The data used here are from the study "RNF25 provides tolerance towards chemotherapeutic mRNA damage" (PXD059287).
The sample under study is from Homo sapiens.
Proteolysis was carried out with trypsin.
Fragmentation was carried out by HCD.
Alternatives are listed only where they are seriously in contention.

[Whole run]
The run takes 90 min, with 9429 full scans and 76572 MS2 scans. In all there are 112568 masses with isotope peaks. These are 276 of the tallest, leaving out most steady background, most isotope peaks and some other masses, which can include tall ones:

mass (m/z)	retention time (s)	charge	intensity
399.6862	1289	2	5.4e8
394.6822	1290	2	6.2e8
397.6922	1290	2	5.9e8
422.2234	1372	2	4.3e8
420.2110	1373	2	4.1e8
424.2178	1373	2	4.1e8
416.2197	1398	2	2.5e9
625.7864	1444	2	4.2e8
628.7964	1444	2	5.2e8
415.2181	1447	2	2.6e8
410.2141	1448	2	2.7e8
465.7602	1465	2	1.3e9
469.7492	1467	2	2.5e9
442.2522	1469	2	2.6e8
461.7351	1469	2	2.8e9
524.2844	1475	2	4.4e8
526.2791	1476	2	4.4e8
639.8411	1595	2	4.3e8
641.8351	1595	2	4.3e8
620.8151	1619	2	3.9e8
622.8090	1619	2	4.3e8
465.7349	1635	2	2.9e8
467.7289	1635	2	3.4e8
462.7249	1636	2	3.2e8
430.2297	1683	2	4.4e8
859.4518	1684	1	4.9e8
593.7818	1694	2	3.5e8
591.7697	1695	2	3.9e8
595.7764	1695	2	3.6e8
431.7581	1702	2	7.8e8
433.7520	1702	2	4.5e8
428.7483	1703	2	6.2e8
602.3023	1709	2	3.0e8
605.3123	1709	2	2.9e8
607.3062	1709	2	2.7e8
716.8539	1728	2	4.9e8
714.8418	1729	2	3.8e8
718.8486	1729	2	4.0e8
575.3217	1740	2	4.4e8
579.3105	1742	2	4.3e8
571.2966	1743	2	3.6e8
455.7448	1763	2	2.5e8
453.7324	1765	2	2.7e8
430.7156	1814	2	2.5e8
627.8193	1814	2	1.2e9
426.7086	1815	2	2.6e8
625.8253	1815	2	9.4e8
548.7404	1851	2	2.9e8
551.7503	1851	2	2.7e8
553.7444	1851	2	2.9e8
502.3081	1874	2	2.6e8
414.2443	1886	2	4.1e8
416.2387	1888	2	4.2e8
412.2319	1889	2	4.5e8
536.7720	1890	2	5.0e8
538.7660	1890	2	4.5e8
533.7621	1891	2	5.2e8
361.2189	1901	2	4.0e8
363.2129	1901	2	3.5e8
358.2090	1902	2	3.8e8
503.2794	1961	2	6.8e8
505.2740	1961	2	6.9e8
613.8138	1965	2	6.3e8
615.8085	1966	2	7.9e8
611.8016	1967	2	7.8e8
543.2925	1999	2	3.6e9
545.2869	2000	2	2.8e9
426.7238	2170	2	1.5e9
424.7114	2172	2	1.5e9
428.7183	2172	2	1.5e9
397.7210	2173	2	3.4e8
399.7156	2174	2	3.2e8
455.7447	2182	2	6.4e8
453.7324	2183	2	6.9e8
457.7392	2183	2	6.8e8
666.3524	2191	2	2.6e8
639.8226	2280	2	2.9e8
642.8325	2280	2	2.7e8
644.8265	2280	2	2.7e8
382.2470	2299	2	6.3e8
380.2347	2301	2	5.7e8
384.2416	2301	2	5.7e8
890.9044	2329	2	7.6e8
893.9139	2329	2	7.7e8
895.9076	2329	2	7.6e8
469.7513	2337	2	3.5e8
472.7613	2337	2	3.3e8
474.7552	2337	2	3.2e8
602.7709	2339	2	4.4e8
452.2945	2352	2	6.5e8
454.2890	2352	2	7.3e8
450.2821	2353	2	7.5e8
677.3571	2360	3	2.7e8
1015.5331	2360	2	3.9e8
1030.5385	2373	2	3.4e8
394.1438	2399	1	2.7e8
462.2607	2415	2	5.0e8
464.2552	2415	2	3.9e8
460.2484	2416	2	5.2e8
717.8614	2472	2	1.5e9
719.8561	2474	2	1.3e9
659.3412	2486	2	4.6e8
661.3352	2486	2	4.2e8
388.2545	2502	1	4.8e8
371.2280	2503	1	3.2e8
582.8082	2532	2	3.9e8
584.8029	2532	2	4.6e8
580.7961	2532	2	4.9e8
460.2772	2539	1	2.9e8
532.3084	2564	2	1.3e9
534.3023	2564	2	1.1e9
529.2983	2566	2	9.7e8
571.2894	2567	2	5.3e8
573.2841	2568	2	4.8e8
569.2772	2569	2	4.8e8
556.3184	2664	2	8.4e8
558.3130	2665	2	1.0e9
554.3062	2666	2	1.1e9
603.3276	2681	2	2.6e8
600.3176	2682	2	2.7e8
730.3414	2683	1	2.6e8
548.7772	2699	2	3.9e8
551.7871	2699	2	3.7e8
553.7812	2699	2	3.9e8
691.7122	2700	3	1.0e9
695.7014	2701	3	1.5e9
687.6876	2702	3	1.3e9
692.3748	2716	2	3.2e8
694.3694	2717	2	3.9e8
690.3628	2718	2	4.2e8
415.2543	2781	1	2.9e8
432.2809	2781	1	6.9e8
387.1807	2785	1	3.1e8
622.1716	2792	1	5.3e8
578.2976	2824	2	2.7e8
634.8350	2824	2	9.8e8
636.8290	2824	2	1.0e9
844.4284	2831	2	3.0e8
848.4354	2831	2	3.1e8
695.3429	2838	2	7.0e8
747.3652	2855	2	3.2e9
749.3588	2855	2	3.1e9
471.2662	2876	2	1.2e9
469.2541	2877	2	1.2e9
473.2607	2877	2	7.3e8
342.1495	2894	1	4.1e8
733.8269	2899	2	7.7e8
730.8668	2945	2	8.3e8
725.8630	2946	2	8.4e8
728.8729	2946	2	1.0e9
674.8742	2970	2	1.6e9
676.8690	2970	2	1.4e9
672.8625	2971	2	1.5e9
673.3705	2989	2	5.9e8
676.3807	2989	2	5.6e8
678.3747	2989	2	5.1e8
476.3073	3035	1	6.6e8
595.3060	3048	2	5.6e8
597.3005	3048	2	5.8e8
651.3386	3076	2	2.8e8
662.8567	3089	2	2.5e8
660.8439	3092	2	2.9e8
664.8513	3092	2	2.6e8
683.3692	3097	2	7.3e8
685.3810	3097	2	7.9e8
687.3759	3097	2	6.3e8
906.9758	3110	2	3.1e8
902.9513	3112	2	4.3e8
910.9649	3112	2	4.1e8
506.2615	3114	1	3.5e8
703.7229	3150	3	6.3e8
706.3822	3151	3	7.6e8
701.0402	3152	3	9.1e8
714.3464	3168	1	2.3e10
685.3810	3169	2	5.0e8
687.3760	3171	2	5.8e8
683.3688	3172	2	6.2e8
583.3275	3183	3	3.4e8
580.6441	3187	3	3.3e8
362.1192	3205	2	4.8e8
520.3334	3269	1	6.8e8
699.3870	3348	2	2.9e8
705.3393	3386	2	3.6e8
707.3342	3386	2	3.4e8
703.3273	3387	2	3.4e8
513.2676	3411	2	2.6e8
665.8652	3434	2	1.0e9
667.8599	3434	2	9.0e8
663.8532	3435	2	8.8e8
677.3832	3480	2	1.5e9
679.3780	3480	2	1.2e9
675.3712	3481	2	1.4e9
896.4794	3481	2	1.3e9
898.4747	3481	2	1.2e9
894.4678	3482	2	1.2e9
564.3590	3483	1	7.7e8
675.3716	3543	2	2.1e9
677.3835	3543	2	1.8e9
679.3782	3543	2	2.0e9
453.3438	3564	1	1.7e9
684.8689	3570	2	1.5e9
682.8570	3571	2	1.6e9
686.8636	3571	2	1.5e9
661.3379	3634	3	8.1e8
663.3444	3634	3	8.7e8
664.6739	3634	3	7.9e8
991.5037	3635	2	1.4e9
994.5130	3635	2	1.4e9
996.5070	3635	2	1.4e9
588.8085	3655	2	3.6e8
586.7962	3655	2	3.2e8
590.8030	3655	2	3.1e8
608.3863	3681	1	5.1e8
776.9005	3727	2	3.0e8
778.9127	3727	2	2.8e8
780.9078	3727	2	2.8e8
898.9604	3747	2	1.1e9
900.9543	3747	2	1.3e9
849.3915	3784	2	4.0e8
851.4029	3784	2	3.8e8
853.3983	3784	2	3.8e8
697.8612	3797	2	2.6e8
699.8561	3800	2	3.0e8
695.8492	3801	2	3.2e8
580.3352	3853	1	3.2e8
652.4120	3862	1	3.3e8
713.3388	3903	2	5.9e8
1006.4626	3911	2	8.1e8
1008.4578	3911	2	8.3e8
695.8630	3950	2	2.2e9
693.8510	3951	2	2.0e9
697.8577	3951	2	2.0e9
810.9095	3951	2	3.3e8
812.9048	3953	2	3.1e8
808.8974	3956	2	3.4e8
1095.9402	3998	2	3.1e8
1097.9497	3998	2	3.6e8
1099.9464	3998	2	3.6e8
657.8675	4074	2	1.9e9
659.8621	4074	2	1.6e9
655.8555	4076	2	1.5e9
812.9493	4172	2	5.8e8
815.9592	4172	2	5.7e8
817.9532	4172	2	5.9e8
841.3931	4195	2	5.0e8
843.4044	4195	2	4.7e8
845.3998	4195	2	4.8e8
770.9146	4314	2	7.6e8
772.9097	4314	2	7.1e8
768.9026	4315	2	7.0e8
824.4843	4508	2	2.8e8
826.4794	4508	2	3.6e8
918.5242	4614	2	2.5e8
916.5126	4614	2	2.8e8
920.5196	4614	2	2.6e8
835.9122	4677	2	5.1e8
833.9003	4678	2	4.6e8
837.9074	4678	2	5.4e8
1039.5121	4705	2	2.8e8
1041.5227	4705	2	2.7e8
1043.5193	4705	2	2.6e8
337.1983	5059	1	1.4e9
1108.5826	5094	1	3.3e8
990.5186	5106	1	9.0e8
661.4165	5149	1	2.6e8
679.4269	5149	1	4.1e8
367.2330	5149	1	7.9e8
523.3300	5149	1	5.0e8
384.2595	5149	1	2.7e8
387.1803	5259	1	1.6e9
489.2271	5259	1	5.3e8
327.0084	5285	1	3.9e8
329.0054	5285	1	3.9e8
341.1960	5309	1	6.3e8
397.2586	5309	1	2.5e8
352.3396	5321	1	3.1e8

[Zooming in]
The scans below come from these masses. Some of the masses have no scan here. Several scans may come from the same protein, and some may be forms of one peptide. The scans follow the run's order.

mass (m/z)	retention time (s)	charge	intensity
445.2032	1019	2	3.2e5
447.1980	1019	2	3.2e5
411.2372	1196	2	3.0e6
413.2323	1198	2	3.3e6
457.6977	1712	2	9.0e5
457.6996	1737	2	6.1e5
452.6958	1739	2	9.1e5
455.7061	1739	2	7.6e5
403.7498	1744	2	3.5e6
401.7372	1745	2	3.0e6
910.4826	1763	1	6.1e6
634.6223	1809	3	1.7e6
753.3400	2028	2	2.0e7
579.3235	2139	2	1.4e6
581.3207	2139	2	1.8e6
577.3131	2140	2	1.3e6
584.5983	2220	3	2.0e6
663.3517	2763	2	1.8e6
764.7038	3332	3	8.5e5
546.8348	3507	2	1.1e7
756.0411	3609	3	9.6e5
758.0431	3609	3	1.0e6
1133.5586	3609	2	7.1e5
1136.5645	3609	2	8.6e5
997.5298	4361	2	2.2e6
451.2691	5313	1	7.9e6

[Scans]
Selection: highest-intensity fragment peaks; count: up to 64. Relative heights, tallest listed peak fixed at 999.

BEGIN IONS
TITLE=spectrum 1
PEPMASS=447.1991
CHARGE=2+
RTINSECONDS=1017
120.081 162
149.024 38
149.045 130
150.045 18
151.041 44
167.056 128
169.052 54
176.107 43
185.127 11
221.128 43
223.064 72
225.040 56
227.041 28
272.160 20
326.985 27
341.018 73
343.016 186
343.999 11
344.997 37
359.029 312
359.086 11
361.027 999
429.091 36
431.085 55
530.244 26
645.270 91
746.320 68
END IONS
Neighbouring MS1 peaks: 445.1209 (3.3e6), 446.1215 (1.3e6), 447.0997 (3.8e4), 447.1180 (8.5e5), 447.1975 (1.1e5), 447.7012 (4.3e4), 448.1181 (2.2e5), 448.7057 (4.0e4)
Ions assigned:
ion	m/z
imm F	120.081
y1	185.127
a2	221.128
y2	272.160
y4	530.244
y5	645.270
y6	746.320
Possible sequences:
  FTDEESR(+10) (95%)
From: Bcl-2-associated transcription factor 1 (BCLAF1, Q9NYF8)

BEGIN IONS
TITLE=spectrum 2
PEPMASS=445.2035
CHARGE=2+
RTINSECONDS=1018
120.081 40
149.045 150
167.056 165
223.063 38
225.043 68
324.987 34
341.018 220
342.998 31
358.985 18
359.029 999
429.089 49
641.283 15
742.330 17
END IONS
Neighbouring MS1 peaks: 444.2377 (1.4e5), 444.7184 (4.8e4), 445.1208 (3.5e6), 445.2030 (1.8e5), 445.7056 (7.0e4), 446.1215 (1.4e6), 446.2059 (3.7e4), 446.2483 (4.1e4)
Ions assigned:
ion	m/z
imm F	120.081
y5	641.283
y6	742.330
Possible sequences:
  FTDEESR(+6) (80%)
  none of these (20%)
From: Bcl-2-associated transcription factor 1 (BCLAF1, Q9NYF8), if the peptide is right

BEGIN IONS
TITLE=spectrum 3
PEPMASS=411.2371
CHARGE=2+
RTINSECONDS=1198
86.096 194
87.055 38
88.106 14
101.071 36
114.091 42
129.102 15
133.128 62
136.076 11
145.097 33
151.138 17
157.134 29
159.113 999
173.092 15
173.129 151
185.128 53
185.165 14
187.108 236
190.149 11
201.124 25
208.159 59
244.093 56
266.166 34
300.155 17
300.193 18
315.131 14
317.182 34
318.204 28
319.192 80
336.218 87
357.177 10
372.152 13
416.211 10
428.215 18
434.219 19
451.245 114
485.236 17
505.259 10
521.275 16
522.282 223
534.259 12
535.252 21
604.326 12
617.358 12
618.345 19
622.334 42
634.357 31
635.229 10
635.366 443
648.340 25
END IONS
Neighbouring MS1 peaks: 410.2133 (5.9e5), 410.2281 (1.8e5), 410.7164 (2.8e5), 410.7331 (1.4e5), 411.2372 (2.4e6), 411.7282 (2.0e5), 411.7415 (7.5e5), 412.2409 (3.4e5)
Ions assigned:
ion	m/z
imm L/I	86.096
imm Q	101.071
y1-H2O	133.128
y1	151.138
internal LA-CO	157.134
a2	159.113
internal LA	185.128
b2	187.108
y2-H2O	190.149
y2	208.159
internal DQ	244.093
internal LAD	300.155
b3	300.193
internal ADQ	315.131
y3-NH3	319.192
y3	336.218
internal ADQG	372.152
internal LADQ	428.215
y4-NH3	434.219
y4	451.245
y5-NH3	505.259
y5	522.282
y6-H2O	617.358
y6-NH3	618.345
y6	635.366
Possible sequences:
  SVLADQGK(+4) (99%)
From: Bcl-2-associated transcription factor 1 (BCLAF1, Q9NYF8)

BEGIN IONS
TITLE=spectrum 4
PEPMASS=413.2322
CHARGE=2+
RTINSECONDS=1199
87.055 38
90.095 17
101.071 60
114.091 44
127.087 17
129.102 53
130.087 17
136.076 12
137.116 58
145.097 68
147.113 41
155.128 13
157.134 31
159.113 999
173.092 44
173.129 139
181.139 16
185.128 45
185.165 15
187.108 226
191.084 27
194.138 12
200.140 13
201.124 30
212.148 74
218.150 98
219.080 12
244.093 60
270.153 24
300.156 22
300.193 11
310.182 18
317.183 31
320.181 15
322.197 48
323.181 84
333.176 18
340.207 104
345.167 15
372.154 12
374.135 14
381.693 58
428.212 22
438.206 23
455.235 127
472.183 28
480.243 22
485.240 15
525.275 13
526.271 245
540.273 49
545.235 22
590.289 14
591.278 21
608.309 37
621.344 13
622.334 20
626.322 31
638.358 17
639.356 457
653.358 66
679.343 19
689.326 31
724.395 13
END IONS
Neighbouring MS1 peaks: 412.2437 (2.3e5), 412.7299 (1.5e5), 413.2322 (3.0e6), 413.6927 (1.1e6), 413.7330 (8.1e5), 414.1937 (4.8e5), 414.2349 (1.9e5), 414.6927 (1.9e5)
Relative to scan 3, the neutral mass is about 3.99 Da heavier. Recurring here: scan 3's b2 and b3. Moved by the same mass: scan 3's y1 to 155.128, y2 to 212.148, y3 to 340.207, y4 to 455.235, y5 to 526.271.
Ions assigned:
ion	m/z
imm Q	101.071
y1-H2O	137.116
y1	155.128
internal LA-CO	157.134
a2	159.113
internal LA	185.128
b2	187.108
y2-H2O	194.138
y2	212.148
internal DQ	244.093
internal LAD	300.156
b3	300.193
y6^2+	320.181
y3-H2O	322.197
y3-NH3	323.181
y3	340.207
internal ADQG	372.154
internal LADQ	428.212
y4-NH3	438.206
y4	455.235
y5	526.271
y6-H2O	621.344
y6-NH3	622.334
y6	639.356
Possible sequences:
  SVLADQGK(+8) (99%)
From: Bcl-2-associated transcription factor 1 (BCLAF1, Q9NYF8)

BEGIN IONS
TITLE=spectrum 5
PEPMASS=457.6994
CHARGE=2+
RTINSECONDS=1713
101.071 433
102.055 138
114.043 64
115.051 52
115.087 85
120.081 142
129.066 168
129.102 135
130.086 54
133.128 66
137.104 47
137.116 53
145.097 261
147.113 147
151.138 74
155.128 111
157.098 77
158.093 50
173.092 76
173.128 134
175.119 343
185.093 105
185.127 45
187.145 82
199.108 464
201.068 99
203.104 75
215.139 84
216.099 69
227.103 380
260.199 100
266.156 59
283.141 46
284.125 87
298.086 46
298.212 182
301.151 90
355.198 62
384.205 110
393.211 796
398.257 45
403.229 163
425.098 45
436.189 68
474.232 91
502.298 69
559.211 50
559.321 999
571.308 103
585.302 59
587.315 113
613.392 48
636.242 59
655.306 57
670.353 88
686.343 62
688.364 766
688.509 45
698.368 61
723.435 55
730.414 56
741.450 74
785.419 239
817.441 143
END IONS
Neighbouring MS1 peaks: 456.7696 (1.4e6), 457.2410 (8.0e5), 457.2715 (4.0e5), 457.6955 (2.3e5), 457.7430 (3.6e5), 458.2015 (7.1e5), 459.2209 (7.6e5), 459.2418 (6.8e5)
Ions assigned:
ion	m/z
y1	185.127
a1	201.068
y2	298.212
y5	571.308
y6	686.343
Possible sequences:
  C[+125.0477]DSADLR[+10.0083] (50%)
  none of these (50%)
From: Bcl-2-associated transcription factor 1 (BCLAF1, Q9NYF8), if the peptide is right

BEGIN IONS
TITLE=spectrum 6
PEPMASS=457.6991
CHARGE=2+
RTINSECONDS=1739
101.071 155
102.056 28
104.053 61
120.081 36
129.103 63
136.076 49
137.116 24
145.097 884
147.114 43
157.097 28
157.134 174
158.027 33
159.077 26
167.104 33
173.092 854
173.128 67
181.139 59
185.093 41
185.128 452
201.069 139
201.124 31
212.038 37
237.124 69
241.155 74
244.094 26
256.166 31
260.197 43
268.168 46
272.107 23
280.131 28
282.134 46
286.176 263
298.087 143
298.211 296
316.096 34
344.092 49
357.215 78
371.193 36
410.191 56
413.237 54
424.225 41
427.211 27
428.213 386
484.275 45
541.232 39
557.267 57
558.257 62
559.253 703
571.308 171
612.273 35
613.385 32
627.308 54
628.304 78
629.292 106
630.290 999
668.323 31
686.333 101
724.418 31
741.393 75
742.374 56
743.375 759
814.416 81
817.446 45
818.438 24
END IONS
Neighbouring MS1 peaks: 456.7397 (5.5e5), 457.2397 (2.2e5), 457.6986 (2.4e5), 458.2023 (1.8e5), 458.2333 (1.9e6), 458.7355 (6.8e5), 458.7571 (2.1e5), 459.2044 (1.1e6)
Ions assigned:
ion	m/z
y1	185.128
a1	201.069
y2	298.211
a2	316.096
b2	344.092
y3	413.237
y4	484.275
y5	571.308
y6-H2O	668.323
y6	686.333
Possible sequences:
  C[+125.0477]DSADLR[+10.0083] (90%)
From: Bcl-2-associated transcription factor 1 (BCLAF1, Q9NYF8)

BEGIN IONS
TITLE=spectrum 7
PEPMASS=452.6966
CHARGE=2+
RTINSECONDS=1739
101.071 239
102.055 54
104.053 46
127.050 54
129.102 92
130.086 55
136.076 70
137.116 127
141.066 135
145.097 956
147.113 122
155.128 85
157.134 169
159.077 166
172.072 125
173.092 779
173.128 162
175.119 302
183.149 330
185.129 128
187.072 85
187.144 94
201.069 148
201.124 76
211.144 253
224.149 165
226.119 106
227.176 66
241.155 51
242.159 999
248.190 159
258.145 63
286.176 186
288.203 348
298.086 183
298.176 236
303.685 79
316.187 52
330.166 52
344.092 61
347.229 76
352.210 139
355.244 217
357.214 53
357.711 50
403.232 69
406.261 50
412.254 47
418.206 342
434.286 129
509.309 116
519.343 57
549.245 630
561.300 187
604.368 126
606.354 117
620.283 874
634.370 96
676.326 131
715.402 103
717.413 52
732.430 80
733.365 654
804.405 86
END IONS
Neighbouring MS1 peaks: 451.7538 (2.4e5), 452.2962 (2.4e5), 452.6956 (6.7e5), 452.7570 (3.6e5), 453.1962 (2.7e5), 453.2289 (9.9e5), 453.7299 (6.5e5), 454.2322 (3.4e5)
Relative to scan 6, this peptide measures about 10.00 Da lighter. Shared peaks include that scan's b2. Moved by the same mass: that scan's y1 to 175.119, y2 to 288.203, y3 to 403.232, y5 to 561.300, y6 to 676.326.
Ions assigned:
ion	m/z
y1	175.119
a1	201.069
y2	288.203
b2	344.092
y3	403.232
y5	561.300
y6	676.326
Possible sequences:
  C[+125.0477]DSADLR (90%)
From: Bcl-2-associated transcription factor 1 (BCLAF1, Q9NYF8)
Probable co-eluting peptide: TALAMGADR (2+, m/z 453.23): b2 173.092, b3 286.176, b4 357.214, y4 418.206, y5 549.245, y6 620.283, y7 733.365, y8 804.405

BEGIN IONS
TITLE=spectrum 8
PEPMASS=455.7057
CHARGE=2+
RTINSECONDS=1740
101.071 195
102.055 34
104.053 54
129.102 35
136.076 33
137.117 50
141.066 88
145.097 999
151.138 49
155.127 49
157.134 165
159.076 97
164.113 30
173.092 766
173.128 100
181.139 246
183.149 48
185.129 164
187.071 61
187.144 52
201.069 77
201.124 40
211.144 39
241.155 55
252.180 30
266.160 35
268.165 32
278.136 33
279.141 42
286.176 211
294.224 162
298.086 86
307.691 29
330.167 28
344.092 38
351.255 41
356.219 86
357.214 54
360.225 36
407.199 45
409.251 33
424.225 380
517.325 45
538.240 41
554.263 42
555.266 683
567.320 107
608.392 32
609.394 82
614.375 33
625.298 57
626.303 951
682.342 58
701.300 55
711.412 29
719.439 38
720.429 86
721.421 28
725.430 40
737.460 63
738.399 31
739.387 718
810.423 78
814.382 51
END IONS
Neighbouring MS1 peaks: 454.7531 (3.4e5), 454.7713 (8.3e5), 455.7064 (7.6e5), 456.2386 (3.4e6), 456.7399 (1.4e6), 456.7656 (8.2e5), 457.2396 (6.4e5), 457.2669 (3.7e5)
Compared with scan 7, this peptide measures about 6.02 Da heavier. Shared peaks include scan 7's b2. Shifted by that mass: scan 7's y1 to 181.139, y2 to 294.224, y3 to 409.251, y5 to 567.320, y6 to 682.342.
Ions assigned:
ion	m/z
y1-NH3	164.113
y1	181.139
a1	201.069
y2	294.224
b2	344.092
y3	409.251
y5	567.320
y6	682.342
Possible sequences:
  C[+125.0477]DSADLR[+6.0201] (75%)
  none of these (25%)
From: Bcl-2-associated transcription factor 1 (BCLAF1, Q9NYF8), if the peptide is right

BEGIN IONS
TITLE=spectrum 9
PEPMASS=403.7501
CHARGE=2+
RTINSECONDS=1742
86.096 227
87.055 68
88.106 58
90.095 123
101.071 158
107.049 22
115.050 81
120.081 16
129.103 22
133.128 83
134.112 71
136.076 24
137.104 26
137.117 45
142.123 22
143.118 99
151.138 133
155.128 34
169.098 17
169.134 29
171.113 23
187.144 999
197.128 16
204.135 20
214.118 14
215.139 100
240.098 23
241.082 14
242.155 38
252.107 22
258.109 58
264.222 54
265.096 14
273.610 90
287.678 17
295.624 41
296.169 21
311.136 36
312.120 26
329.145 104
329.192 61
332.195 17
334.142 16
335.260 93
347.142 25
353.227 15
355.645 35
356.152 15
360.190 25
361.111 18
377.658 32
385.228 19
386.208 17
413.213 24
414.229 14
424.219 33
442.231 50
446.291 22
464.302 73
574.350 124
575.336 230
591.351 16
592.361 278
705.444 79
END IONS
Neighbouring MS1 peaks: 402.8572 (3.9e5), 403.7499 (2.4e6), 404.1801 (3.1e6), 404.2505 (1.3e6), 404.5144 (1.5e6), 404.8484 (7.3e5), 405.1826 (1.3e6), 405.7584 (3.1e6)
Ions assigned:
ion	m/z
imm L/I	86.096
imm Q	101.071
y1-H2O	133.128
y1-NH3	134.112
y1	151.138
a2	187.144
b2-H2O	197.128
b2	215.139
internal QE-H2O	240.098
internal QE	258.109
y2	264.222
y5-H2O^2+	287.678
internal QEA-H2O	311.136
internal QEA	329.145
y3	335.260
y6^2+	353.227
internal LQEA	442.231
y4-H2O	446.291
y4	464.302
y5-H2O	574.350
y5-NH3	575.336
y5	592.361
y6	705.444
Possible sequences:
  TLQEALK(+4) (99%)
From: PHD finger protein 21A (PHF21A, Q96BD5) (or a close relative)

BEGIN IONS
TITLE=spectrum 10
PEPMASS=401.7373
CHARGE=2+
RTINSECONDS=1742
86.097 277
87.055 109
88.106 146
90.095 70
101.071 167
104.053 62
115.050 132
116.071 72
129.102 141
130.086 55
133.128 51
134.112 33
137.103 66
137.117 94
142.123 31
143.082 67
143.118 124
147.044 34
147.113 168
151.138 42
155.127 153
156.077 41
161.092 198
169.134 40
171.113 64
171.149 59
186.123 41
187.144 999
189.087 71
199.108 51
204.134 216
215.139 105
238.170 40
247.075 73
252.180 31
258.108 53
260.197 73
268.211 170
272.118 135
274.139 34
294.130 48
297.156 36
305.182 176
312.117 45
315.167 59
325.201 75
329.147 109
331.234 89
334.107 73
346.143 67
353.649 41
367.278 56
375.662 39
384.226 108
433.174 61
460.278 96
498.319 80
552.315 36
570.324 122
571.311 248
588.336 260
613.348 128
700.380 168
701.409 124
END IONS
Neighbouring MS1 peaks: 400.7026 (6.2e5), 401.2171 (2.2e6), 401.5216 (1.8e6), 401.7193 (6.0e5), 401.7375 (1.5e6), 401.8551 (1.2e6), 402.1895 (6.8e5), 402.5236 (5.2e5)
Against scan 9, the neutral mass is about 4.03 Da lighter. Recurring here: that scan's b2. Moved by the same mass: that scan's y1 to 147.113, y2 to 260.197, y3 to 331.234, y4 to 460.278, y5 to 588.336.
Ions assigned:
ion	m/z
imm L/I	86.097
imm Q	101.071
y1-H2O	129.102
y1-NH3	130.086
y1	147.113
a2	187.144
b2	215.139
y2	260.197
internal QEA	329.147
y3	331.234
y4	460.278
y5-H2O	570.324
y5-NH3	571.311
y5	588.336
Possible sequences:
  TLQEALK (99%)
From: PHD finger protein 21A (PHF21A, Q96BD5) (or a close relative)

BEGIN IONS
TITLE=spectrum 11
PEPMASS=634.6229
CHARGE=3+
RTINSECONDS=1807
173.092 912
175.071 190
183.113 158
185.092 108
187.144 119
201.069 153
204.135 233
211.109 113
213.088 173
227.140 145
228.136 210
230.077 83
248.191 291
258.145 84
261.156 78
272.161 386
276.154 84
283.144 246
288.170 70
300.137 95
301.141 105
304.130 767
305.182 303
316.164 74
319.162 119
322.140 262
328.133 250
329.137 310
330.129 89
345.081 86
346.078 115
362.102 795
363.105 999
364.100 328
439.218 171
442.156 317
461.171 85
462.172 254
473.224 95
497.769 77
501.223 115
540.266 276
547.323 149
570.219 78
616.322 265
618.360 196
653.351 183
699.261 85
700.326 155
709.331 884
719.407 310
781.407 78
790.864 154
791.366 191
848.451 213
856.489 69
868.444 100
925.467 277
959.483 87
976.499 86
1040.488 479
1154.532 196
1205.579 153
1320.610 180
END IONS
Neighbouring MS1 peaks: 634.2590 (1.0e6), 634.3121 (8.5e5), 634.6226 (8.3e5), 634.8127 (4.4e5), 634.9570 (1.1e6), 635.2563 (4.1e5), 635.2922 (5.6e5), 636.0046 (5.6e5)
Ions assigned:
ion	m/z
b2	175.071
y2	204.135
internal DGG	230.077
b3-H2O	304.130
y3	305.182
b3	322.140
internal PDGGD	442.156
y4	547.323
internal PDGGDQ	570.219
y5	618.360
y13-H2O^2+	700.326
y13^2+	709.331
y6	719.407
y14^2+	790.864
y14^2+ iso1	791.366
y7	848.451
y8-NH3	959.483
y8	976.499
y11	1205.579
y12	1320.610
Possible sequences:
  SSFYPDGGDQETAK(gg)TGK (99%)
From: Bcl-2-associated transcription factor 1 (BCLAF1, Q9NYF8)

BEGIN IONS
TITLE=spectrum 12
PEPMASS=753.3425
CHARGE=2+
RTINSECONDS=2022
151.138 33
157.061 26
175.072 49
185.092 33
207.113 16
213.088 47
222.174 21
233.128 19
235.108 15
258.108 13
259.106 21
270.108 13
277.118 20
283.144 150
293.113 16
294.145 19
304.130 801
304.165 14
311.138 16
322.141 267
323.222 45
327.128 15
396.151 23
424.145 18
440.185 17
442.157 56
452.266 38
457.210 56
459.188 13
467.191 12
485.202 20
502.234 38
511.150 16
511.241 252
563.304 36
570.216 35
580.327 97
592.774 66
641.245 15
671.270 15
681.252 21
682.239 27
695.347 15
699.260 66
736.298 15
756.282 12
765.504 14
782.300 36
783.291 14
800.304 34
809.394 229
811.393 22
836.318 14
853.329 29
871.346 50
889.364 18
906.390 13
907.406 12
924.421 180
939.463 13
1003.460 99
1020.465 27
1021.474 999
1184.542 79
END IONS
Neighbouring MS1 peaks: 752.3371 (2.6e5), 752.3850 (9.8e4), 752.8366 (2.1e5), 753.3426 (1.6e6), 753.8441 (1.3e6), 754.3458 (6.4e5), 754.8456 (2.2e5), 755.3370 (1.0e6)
Relative to scan 11, the neutral mass is about 396.18 Da lighter. Recurring here: scan 11's b2 and b3. Shifted by that mass: scan 11's y6 to 323.222 (y3 here), y7 to 452.266 (y4 here), y8 to 580.327 (y5 here), y11 to 809.394 (y8 here), y12 to 924.421 (y9 here).
Ions assigned:
ion	m/z
y1	151.138
b2-H2O	157.061
b2	175.072
internal PD-CO	185.092
internal SF-CO	207.113
internal PD	213.088
y2	222.174
internal SF	235.108
internal QE	258.108
internal PDG	270.108
internal FY-CO	283.144
a3	294.145
b3-H2O	304.130
internal FY	311.138
b3	322.141
y3	323.222
internal PDGG	327.128
internal PDGGD	442.157
y4	452.266
a4	457.210
b4-H2O	467.191
b4	485.202
y10-H2O^2+	502.234
y10^2+	511.241
y5-NH3	563.304
internal PDGGDQ	570.216
y5	580.327
y11^2+	592.774
y6	695.347
b7-H2O	736.298
y8	809.394
y9-NH3	907.406
y9	924.421
y10-H2O	1003.460
y10	1021.474
y11	1184.542
Possible sequences:
  SSFYPDGGDQETAK(+4) (99%)
From: Bcl-2-associated transcription factor 1 (BCLAF1, Q9NYF8)

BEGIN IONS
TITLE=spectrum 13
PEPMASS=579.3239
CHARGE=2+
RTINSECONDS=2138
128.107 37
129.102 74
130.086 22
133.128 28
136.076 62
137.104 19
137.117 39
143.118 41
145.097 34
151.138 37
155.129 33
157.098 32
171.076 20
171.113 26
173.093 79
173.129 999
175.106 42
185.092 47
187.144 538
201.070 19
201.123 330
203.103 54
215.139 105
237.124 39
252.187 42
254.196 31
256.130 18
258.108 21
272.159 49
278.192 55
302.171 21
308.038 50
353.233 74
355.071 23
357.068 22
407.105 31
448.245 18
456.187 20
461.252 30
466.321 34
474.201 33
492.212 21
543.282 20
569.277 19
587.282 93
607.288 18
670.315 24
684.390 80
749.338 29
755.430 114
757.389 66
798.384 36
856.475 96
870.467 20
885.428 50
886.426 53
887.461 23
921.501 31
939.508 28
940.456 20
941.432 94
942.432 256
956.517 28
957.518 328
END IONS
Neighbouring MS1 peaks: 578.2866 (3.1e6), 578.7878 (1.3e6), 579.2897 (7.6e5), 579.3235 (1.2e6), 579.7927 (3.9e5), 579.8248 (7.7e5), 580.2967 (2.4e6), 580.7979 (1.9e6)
Ions assigned:
ion	m/z
y1-H2O	133.128
internal TA-CO	145.097
y1	151.138
internal TA	173.093
a2	173.129
internal TT-CO	175.106
internal TT-H2O	185.092
internal IT-CO	187.144
b2	201.123
internal TT	203.103
internal IT	215.139
y2	252.187
b3	302.171
y3	353.233
y4	466.321
b6-H2O	543.282
y6	684.390
y7	755.430
y8	856.475
y9-H2O	939.508
y9	957.518
Possible sequences:
  TVTTASMITTK(+4) (99%)
From: PHD finger protein 21A (PHF21A, Q96BD5)

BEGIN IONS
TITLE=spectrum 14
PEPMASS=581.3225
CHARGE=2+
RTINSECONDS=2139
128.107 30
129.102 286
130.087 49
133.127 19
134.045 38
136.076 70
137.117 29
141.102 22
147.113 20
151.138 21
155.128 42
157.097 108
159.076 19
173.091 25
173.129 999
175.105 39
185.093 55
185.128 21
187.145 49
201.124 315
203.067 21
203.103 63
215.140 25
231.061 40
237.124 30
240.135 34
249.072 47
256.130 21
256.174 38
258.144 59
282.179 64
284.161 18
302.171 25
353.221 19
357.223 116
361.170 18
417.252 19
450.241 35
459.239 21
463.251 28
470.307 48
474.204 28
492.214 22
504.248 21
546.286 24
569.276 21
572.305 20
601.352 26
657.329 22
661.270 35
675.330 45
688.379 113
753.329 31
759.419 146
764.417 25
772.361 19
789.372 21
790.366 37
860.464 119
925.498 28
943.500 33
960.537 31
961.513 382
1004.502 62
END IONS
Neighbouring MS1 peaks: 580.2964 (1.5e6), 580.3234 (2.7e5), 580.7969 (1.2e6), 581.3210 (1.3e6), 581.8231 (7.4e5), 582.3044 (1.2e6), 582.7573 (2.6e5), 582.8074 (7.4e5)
Against scan 13, the neutral mass is about 4.00 Da heavier. Shared peaks include scan 13's b2 and b3. Moved by the same mass: that scan's y3 to 357.223, y4 to 470.307, y6 to 688.379, y7 to 759.419, y8 to 860.464.
Ions assigned:
ion	m/z
y1-H2O	137.117
y1	155.128
internal AS	159.076
internal TA	173.091
a2	173.129
internal TT-H2O	185.093
internal IT-CO	187.145
b2	201.124
internal TT	203.103
internal IT	215.140
y2	256.174
b3-H2O	284.161
b3	302.171
y3	357.223
internal TTAS	361.170
y4	470.307
y5	601.352
y6	688.379
y7	759.419
y8	860.464
y9-H2O	943.500
y9	961.513
Possible sequences:
  TVTTASMITTK(+8) (90%)
From: PHD finger protein 21A (PHF21A, Q96BD5)

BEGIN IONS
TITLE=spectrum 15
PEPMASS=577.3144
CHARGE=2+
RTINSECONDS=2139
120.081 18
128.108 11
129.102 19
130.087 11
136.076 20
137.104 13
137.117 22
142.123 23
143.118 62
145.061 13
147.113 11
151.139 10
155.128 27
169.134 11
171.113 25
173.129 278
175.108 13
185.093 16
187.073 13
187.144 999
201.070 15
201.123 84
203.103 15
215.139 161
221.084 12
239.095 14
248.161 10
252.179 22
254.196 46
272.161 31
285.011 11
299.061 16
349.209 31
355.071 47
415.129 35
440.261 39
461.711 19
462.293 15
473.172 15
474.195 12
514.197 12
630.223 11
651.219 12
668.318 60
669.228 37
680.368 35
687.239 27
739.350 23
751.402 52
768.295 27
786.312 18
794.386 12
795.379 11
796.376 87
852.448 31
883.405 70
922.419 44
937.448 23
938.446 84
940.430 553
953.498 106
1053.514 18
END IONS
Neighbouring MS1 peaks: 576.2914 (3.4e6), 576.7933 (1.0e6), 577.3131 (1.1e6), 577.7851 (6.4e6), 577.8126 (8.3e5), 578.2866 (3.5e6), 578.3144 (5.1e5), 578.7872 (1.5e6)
Relative to scan 13, the neutral mass is about 4.02 Da lighter. Recurring here: scan 13's b2. Shifted by that mass: scan 13's y2 to 248.161, y3 to 349.209, y4 to 462.293, y6 to 680.368, y7 to 751.402.
Ions assigned:
ion	m/z
y1-H2O	129.102
y1-NH3	130.087
y1	147.113
a2	173.129
b2	201.123
y2	248.161
y3	349.209
y4	462.293
y6	680.368
y7	751.402
y8	852.448
y9	953.498
Possible sequences:
  TVTTASMITTK (99%)
From: PHD finger protein 21A (PHF21A, Q96BD5)

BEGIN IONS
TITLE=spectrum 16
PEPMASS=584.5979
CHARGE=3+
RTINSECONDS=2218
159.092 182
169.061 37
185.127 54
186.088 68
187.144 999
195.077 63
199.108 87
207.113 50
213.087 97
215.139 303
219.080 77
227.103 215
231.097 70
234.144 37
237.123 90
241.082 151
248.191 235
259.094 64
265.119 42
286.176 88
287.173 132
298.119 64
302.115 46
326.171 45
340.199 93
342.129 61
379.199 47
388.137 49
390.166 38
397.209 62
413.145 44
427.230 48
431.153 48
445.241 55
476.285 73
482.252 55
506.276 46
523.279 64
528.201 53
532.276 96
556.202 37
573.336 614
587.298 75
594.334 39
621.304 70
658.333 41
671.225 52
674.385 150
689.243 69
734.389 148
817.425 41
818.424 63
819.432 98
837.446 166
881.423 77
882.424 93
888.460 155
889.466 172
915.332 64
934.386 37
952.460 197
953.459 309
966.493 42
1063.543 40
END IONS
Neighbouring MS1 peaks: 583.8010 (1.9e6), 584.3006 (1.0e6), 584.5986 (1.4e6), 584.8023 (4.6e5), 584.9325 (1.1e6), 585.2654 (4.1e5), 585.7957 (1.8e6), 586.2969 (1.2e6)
Ions assigned:
ion	m/z
imm W	159.092
a2	231.097
y2	234.144
b2-H2O	241.082
b2	259.094
y4^2+	287.173
internal DPE	342.129
b3	388.137
internal PEY	390.166
internal PK(gg)S	427.230
y3	476.285
y8-H2O^2+	523.279
y8^2+	532.276
b4-H2O	556.202
y4	573.336
b5-H2O	671.225
y5	674.385
b5	689.243
y6-H2O	819.432
y6	837.446
b7	915.332
y7	966.493
y8	1063.543
Possible sequences:
  EEEWDPEYTPK(gg)SK (99%)
From: Bcl-2-associated transcription factor 1 (BCLAF1, Q9NYF8) (or a close relative)

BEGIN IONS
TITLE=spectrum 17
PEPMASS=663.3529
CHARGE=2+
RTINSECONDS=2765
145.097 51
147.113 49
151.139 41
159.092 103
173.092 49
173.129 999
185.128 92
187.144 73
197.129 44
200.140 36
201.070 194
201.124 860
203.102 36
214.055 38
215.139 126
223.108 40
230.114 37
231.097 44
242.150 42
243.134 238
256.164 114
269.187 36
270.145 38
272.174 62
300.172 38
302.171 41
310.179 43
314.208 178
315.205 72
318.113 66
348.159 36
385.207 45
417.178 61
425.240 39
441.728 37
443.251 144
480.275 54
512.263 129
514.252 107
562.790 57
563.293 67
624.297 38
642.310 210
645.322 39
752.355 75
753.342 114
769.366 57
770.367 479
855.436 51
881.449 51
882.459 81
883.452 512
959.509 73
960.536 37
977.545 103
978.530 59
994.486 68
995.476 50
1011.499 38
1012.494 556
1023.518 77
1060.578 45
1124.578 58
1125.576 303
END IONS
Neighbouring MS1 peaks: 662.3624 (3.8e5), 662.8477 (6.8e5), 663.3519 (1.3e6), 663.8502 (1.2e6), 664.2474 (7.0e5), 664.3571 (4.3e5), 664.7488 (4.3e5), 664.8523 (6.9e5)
Ions assigned:
ion	m/z
a2	173.129
y1	185.128
b2	201.124
internal LE-CO	215.139
internal IQ	242.150
internal LE	243.134
y2	256.164
b3	314.208
y3	385.207
b4-H2O	425.240
b4	443.251
y4	514.252
y9^2+	563.293
y5-H2O	624.297
y5	642.310
y6-H2O	752.355
y6-NH3	753.342
y6	770.367
y7	883.452
y8-H2O	994.486
y8-NH3	995.476
y8	1012.494
y9	1125.576
Possible sequences:
  SLLEIQQEEAR(+10) (99%)
From: GRB10-interacting GYF protein 2 (GIGYF2, Q6Y7W6)

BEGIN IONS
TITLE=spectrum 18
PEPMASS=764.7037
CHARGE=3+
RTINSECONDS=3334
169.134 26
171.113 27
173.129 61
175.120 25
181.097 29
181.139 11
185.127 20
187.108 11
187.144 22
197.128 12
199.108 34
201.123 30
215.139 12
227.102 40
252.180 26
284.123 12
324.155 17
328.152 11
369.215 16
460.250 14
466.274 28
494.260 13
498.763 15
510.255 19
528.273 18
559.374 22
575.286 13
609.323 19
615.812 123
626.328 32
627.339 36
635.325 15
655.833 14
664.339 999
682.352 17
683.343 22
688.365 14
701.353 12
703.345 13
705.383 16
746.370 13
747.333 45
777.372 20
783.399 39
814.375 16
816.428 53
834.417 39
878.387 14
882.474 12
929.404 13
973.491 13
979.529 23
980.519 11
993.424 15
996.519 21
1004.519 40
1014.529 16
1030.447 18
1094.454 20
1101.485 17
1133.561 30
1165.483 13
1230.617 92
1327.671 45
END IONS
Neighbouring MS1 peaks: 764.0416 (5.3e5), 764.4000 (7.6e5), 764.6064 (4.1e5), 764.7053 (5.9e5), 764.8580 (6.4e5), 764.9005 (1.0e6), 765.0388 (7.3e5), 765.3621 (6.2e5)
Ions assigned:
ion	m/z
y1	185.127
b4	369.215
b7	688.365
y6	747.333
y7-CH4SO	814.375
b8	816.428
y7	878.387
y8-CH4SO	929.404
b10-H2O	996.519
b10	1014.529
y9-CH4SO	1030.447
y9	1094.454
y10-CH4SO	1101.485
y10	1165.483
Possible sequences:
  IPSAVGYQPTLATDMGTM(ox)QER(+10) (85%)
  none of these (15%)
From: ATP synthase F(1) complex subunit beta, mitochondrial (ATP5F1B, P06576)

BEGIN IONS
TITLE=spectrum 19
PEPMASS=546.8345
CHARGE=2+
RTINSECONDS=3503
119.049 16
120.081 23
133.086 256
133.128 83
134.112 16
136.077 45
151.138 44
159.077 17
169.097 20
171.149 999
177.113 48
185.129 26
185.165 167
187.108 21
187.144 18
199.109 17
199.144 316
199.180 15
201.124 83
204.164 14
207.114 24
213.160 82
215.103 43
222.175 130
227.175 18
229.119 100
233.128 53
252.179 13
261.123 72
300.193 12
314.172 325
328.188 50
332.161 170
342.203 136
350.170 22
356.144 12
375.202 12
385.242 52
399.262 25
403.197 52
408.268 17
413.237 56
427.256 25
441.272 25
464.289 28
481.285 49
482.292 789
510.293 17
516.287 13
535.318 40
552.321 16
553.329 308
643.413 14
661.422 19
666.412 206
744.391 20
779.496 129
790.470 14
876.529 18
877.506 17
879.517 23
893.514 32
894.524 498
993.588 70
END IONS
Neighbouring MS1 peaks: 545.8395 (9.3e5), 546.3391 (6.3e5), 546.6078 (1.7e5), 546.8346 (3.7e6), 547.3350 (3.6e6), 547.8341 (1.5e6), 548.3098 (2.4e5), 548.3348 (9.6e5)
Ions assigned:
ion	m/z
y1-H2O	133.128
y1-NH3	134.112
imm Y	136.077
y1	151.138
internal AP	169.097
a2	171.149
internal LA	185.129
internal VD-CO	187.108
b2	199.144
internal LL-CO	199.180
internal DL-CO	201.124
y2-H2O	204.164
internal VD	215.103
y2	222.175
internal LL	227.175
internal DL	229.119
internal PY-CO	233.128
internal PY	261.123
b3	314.172
internal VDL	328.188
internal APY	332.161
internal DLL	342.203
y3	385.242
a4	399.262
internal APYA	403.197
internal DLLA	413.237
b4	427.256
internal VDLL	441.272
y4	482.292
y5	553.329
y6	666.412
y7	779.496
y8-NH3	877.506
y8	894.524
y9	993.588
Possible sequences:
  VVDLLAPYAK(+4) (99%)
From: ATP synthase F(1) complex subunit beta, mitochondrial (ATP5F1B, P06576)

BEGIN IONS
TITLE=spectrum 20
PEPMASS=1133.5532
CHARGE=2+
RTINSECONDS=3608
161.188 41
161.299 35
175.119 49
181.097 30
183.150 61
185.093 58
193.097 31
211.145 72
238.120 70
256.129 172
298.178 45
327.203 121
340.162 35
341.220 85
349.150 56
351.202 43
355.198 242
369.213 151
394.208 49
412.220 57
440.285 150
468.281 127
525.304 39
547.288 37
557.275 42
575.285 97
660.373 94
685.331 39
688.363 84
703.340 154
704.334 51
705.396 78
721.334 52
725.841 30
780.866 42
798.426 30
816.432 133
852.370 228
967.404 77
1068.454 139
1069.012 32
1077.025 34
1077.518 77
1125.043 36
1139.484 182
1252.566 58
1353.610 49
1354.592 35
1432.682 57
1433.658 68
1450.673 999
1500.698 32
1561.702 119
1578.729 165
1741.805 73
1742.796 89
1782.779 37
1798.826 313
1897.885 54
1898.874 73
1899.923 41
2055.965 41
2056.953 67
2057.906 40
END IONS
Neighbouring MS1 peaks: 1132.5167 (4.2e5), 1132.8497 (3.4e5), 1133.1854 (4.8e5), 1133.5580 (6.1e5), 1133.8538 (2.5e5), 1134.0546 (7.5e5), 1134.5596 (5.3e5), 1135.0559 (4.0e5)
Relative to scan 18, this peptide measures about 26.00 Da lighter. Shared peaks include that scan's b4, b7 and b8. Moved by the same mass: scan 18's y6 to 721.334, y7 to 852.370, y9 to 1068.454, y10 to 1139.484.
Ions assigned:
ion	m/z
y1	175.119
a2	183.150
internal PS	185.093
b2	211.145
internal PSA-H2O	238.120
internal PSA	256.129
b3	298.178
a4	341.220
internal GYQ	349.150
b4-H2O	351.202
internal PSAV	355.198
b4	369.213
internal PSAVG	412.220
a5	440.285
b5	468.281
b6	525.304
internal PSAVGY	575.285
a7	660.373
b7	688.363
y6	721.334
y13^2+	725.841
y14-H2O^2+	780.866
b8-H2O	798.426
b8	816.432
y7	852.370
y8	967.404
y9	1068.454
y20^2+	1077.025
y20^2+ iso1	1077.518
parent-NH3^2+	1125.043
y10	1139.484
y11	1252.566
y12	1353.610
y13-H2O	1432.682
y13-NH3	1433.658
y13	1450.673
y14-NH3	1561.702
y14	1578.729
y15	1741.805
y15 iso1	1742.796
y16	1798.826
y17	1897.885
y17 iso1	1898.874
y19	2055.965
y19 iso1	2056.953
Possible sequences:
  IPSAVGYQPTLATDMGTMQER (99%)
From: ATP synthase F(1) complex subunit beta, mitochondrial (ATP5F1B, P06576)

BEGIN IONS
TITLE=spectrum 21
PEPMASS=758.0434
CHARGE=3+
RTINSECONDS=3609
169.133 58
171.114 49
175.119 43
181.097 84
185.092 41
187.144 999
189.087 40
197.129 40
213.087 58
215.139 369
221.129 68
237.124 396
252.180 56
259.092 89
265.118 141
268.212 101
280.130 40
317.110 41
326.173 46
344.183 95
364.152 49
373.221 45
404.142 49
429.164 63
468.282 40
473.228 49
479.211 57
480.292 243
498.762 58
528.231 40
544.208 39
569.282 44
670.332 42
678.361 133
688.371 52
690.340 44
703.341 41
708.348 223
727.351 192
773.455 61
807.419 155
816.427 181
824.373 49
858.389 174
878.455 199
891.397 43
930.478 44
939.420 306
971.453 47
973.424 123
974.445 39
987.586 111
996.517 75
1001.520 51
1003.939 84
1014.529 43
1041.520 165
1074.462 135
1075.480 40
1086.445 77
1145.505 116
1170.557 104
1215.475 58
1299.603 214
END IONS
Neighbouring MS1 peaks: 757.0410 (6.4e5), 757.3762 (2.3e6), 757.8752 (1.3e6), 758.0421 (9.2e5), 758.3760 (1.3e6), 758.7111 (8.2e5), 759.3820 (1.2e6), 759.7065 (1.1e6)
Relative to scan 20, the neutral mass is about 6.02 Da heavier. Shared peaks include that scan's b5, b7 and b8. Shifted by that mass: that scan's y6 to 727.351, y7 to 858.389, y8 to 973.424, y9 to 1074.462, y10 to 1145.505.
Ions assigned:
ion	m/z
b5	468.282
y4	569.282
y5	670.332
b7	688.371
y6	727.351
b8	816.427
y7	858.389
y8	973.424
b10-H2O	996.517
b10	1014.529
y9	1074.462
y10	1145.505
Possible sequences:
  IPSAVGYQPTLATDMGTMQER(+6) (99%)
From: ATP synthase F(1) complex subunit beta, mitochondrial (ATP5F1B, P06576)

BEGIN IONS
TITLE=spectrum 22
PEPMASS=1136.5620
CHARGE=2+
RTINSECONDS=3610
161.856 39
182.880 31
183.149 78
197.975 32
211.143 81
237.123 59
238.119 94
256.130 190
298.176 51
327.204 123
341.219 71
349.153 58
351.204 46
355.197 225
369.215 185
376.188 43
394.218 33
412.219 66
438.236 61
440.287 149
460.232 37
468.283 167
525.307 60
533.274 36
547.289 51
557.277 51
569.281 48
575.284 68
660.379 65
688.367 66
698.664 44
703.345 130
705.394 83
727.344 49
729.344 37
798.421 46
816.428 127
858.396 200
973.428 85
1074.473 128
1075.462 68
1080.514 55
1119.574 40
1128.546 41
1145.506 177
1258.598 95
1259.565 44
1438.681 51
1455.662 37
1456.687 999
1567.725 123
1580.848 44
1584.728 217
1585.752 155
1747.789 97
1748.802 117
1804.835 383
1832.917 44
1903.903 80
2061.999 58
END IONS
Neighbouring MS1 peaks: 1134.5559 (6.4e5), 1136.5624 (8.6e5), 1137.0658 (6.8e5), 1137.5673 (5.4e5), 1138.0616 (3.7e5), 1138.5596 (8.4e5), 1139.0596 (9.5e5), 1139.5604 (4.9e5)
The same neutral mass as scan 21, at another charge and at about the same time. Recurring here: that scan's b7, b8, y4, y6, y7, y8, y9 and y10.
Ions assigned:
ion	m/z
a2	183.149
b2	211.143
internal PSA-H2O	238.119
internal PSA	256.130
b3	298.176
a4	341.219
internal GYQ	349.153
b4-H2O	351.204
internal PSAV	355.197
b4	369.215
internal PSAVG	412.219
y3	438.236
a5	440.287
b5	468.283
b6	525.307
y4	569.281
internal PSAVGY	575.284
b7	688.367
y6	727.344
b8-H2O	798.421
b8	816.428
y7	858.396
y8	973.428
y9	1074.473
y10	1145.506
y11	1258.598
y13-H2O	1438.681
y13	1456.687
y14-NH3	1567.725
y14	1584.728
b16-NH3	1585.752
y15	1747.789
y15 iso1	1748.802
y16	1804.835
y17	1903.903
y19	2061.999
Possible sequences:
  IPSAVGYQPTLATDMGTMQER(+6) (99%)
From: ATP synthase F(1) complex subunit beta, mitochondrial (ATP5F1B, P06576)

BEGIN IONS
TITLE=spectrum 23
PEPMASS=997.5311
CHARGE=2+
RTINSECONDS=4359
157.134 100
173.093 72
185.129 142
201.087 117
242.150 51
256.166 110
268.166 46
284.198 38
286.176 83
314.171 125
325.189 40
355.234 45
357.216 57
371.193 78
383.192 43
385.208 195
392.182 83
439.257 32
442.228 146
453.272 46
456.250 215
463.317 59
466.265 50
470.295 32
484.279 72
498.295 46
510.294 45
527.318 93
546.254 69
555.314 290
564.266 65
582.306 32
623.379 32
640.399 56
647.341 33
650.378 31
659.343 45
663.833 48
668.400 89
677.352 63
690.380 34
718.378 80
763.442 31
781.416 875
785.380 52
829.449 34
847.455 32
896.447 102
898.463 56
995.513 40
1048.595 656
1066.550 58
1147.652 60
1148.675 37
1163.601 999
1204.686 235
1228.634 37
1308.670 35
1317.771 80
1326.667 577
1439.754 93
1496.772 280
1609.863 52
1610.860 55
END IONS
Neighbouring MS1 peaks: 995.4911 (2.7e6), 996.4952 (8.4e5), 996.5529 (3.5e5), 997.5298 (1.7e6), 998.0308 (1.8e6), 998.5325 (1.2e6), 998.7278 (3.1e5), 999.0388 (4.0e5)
Ions assigned:
ion	m/z
a2	157.134
internal AE-CO	173.093
b2	185.129
internal AE	201.087
b3	256.166
internal PAV	268.166
internal LGI	284.198
internal IAE	314.171
a4	357.216
internal AELG	371.193
internal PAVD	383.192
b4	385.208
y4	456.250
a5	470.295
b5	498.295
a6	527.318
b6	555.314
y11^2+	582.306
y12^2+	663.833
b7	668.400
y7	781.416
y8	896.447
y9	995.513
y10	1066.550
y11	1163.601
y12	1326.667
y13	1439.754
y14	1496.772
y15	1609.863
y15 iso1	1610.860
Possible sequences:
  AIAELGIYPAVDPLDSTSR(+6) (99%)
From: ATP synthase F(1) complex subunit beta, mitochondrial (ATP5F1B, P06576)

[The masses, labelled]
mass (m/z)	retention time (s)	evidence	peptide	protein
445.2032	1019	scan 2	FTDEESR(+6) (uncertain)	BCLAF1, if the peptide is right
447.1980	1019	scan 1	FTDEESR(+10)	BCLAF1
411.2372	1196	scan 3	SVLADQGK(+4)	BCLAF1
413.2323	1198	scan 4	SVLADQGK(+8)	BCLAF1
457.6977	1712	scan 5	C[+125.0477]DSADLR[+10.0083] (uncertain)	BCLAF1, if the peptide is right
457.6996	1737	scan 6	C[+125.0477]DSADLR[+10.0083]	BCLAF1
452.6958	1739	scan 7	C[+125.0477]DSADLR	BCLAF1
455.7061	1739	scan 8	C[+125.0477]DSADLR[+6.0201] (uncertain)	BCLAF1, if the peptide is right
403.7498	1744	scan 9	TLQEALK(+4)	PHF21A (or a close relative)
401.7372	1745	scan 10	TLQEALK	PHF21A (or a close relative)
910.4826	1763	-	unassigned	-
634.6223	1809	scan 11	SSFYPDGGDQETAK(gg)TGK	BCLAF1
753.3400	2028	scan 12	SSFYPDGGDQETAK(+4)	BCLAF1
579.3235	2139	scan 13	TVTTASMITTK(+4)	PHF21A
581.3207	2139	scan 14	TVTTASMITTK(+8)	PHF21A
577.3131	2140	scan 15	TVTTASMITTK	PHF21A
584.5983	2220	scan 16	EEEWDPEYTPK(gg)SK	BCLAF1 (or a close relative)
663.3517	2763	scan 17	SLLEIQQEEAR(+10)	GIGYF2
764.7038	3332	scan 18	IPSAVGYQPTLATDMGTM(ox)QER(+10)	ATP5F1B
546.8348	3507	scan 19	VVDLLAPYAK(+4)	ATP5F1B
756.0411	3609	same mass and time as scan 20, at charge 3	IPSAVGYQPTLATDMGTMQER	ATP5F1B
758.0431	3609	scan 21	IPSAVGYQPTLATDMGTMQER(+6)	ATP5F1B
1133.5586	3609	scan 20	IPSAVGYQPTLATDMGTMQER	ATP5F1B
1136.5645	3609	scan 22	IPSAVGYQPTLATDMGTMQER(+6)	ATP5F1B
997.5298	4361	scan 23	AIAELGIYPAVDPLDSTSR(+6)	ATP5F1B
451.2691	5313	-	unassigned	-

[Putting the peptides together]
- Scans 1, 3, 4, 6, 7, 11, 12 and 16: 6 peptides of Bcl-2-associated transcription factor 1 (BCLAF1, Q9NYF8). These scans cover residues 319-335, 340-346, 414-421, 688-694 and 832-844 of its 920 residues. 1 of the peptides could also come from a close relative. Scans 2, 5 and 8 may belong here too.
- Scans 9, 10, 13, 14 and 15: 2 peptides of PHD finger protein 21A (PHF21A, Q96BD5). These scans cover residues 5-11 and 122-132 of its 680 residues. 1 of the peptides could also come from a close relative.
- Scans 18, 19, 20, 21, 22 and 23: 3 peptides of ATP synthase F(1) complex subunit beta, mitochondrial (ATP5F1B, P06576). These scans cover residues 189-198, 325-345 and 388-406 of its 529 residues.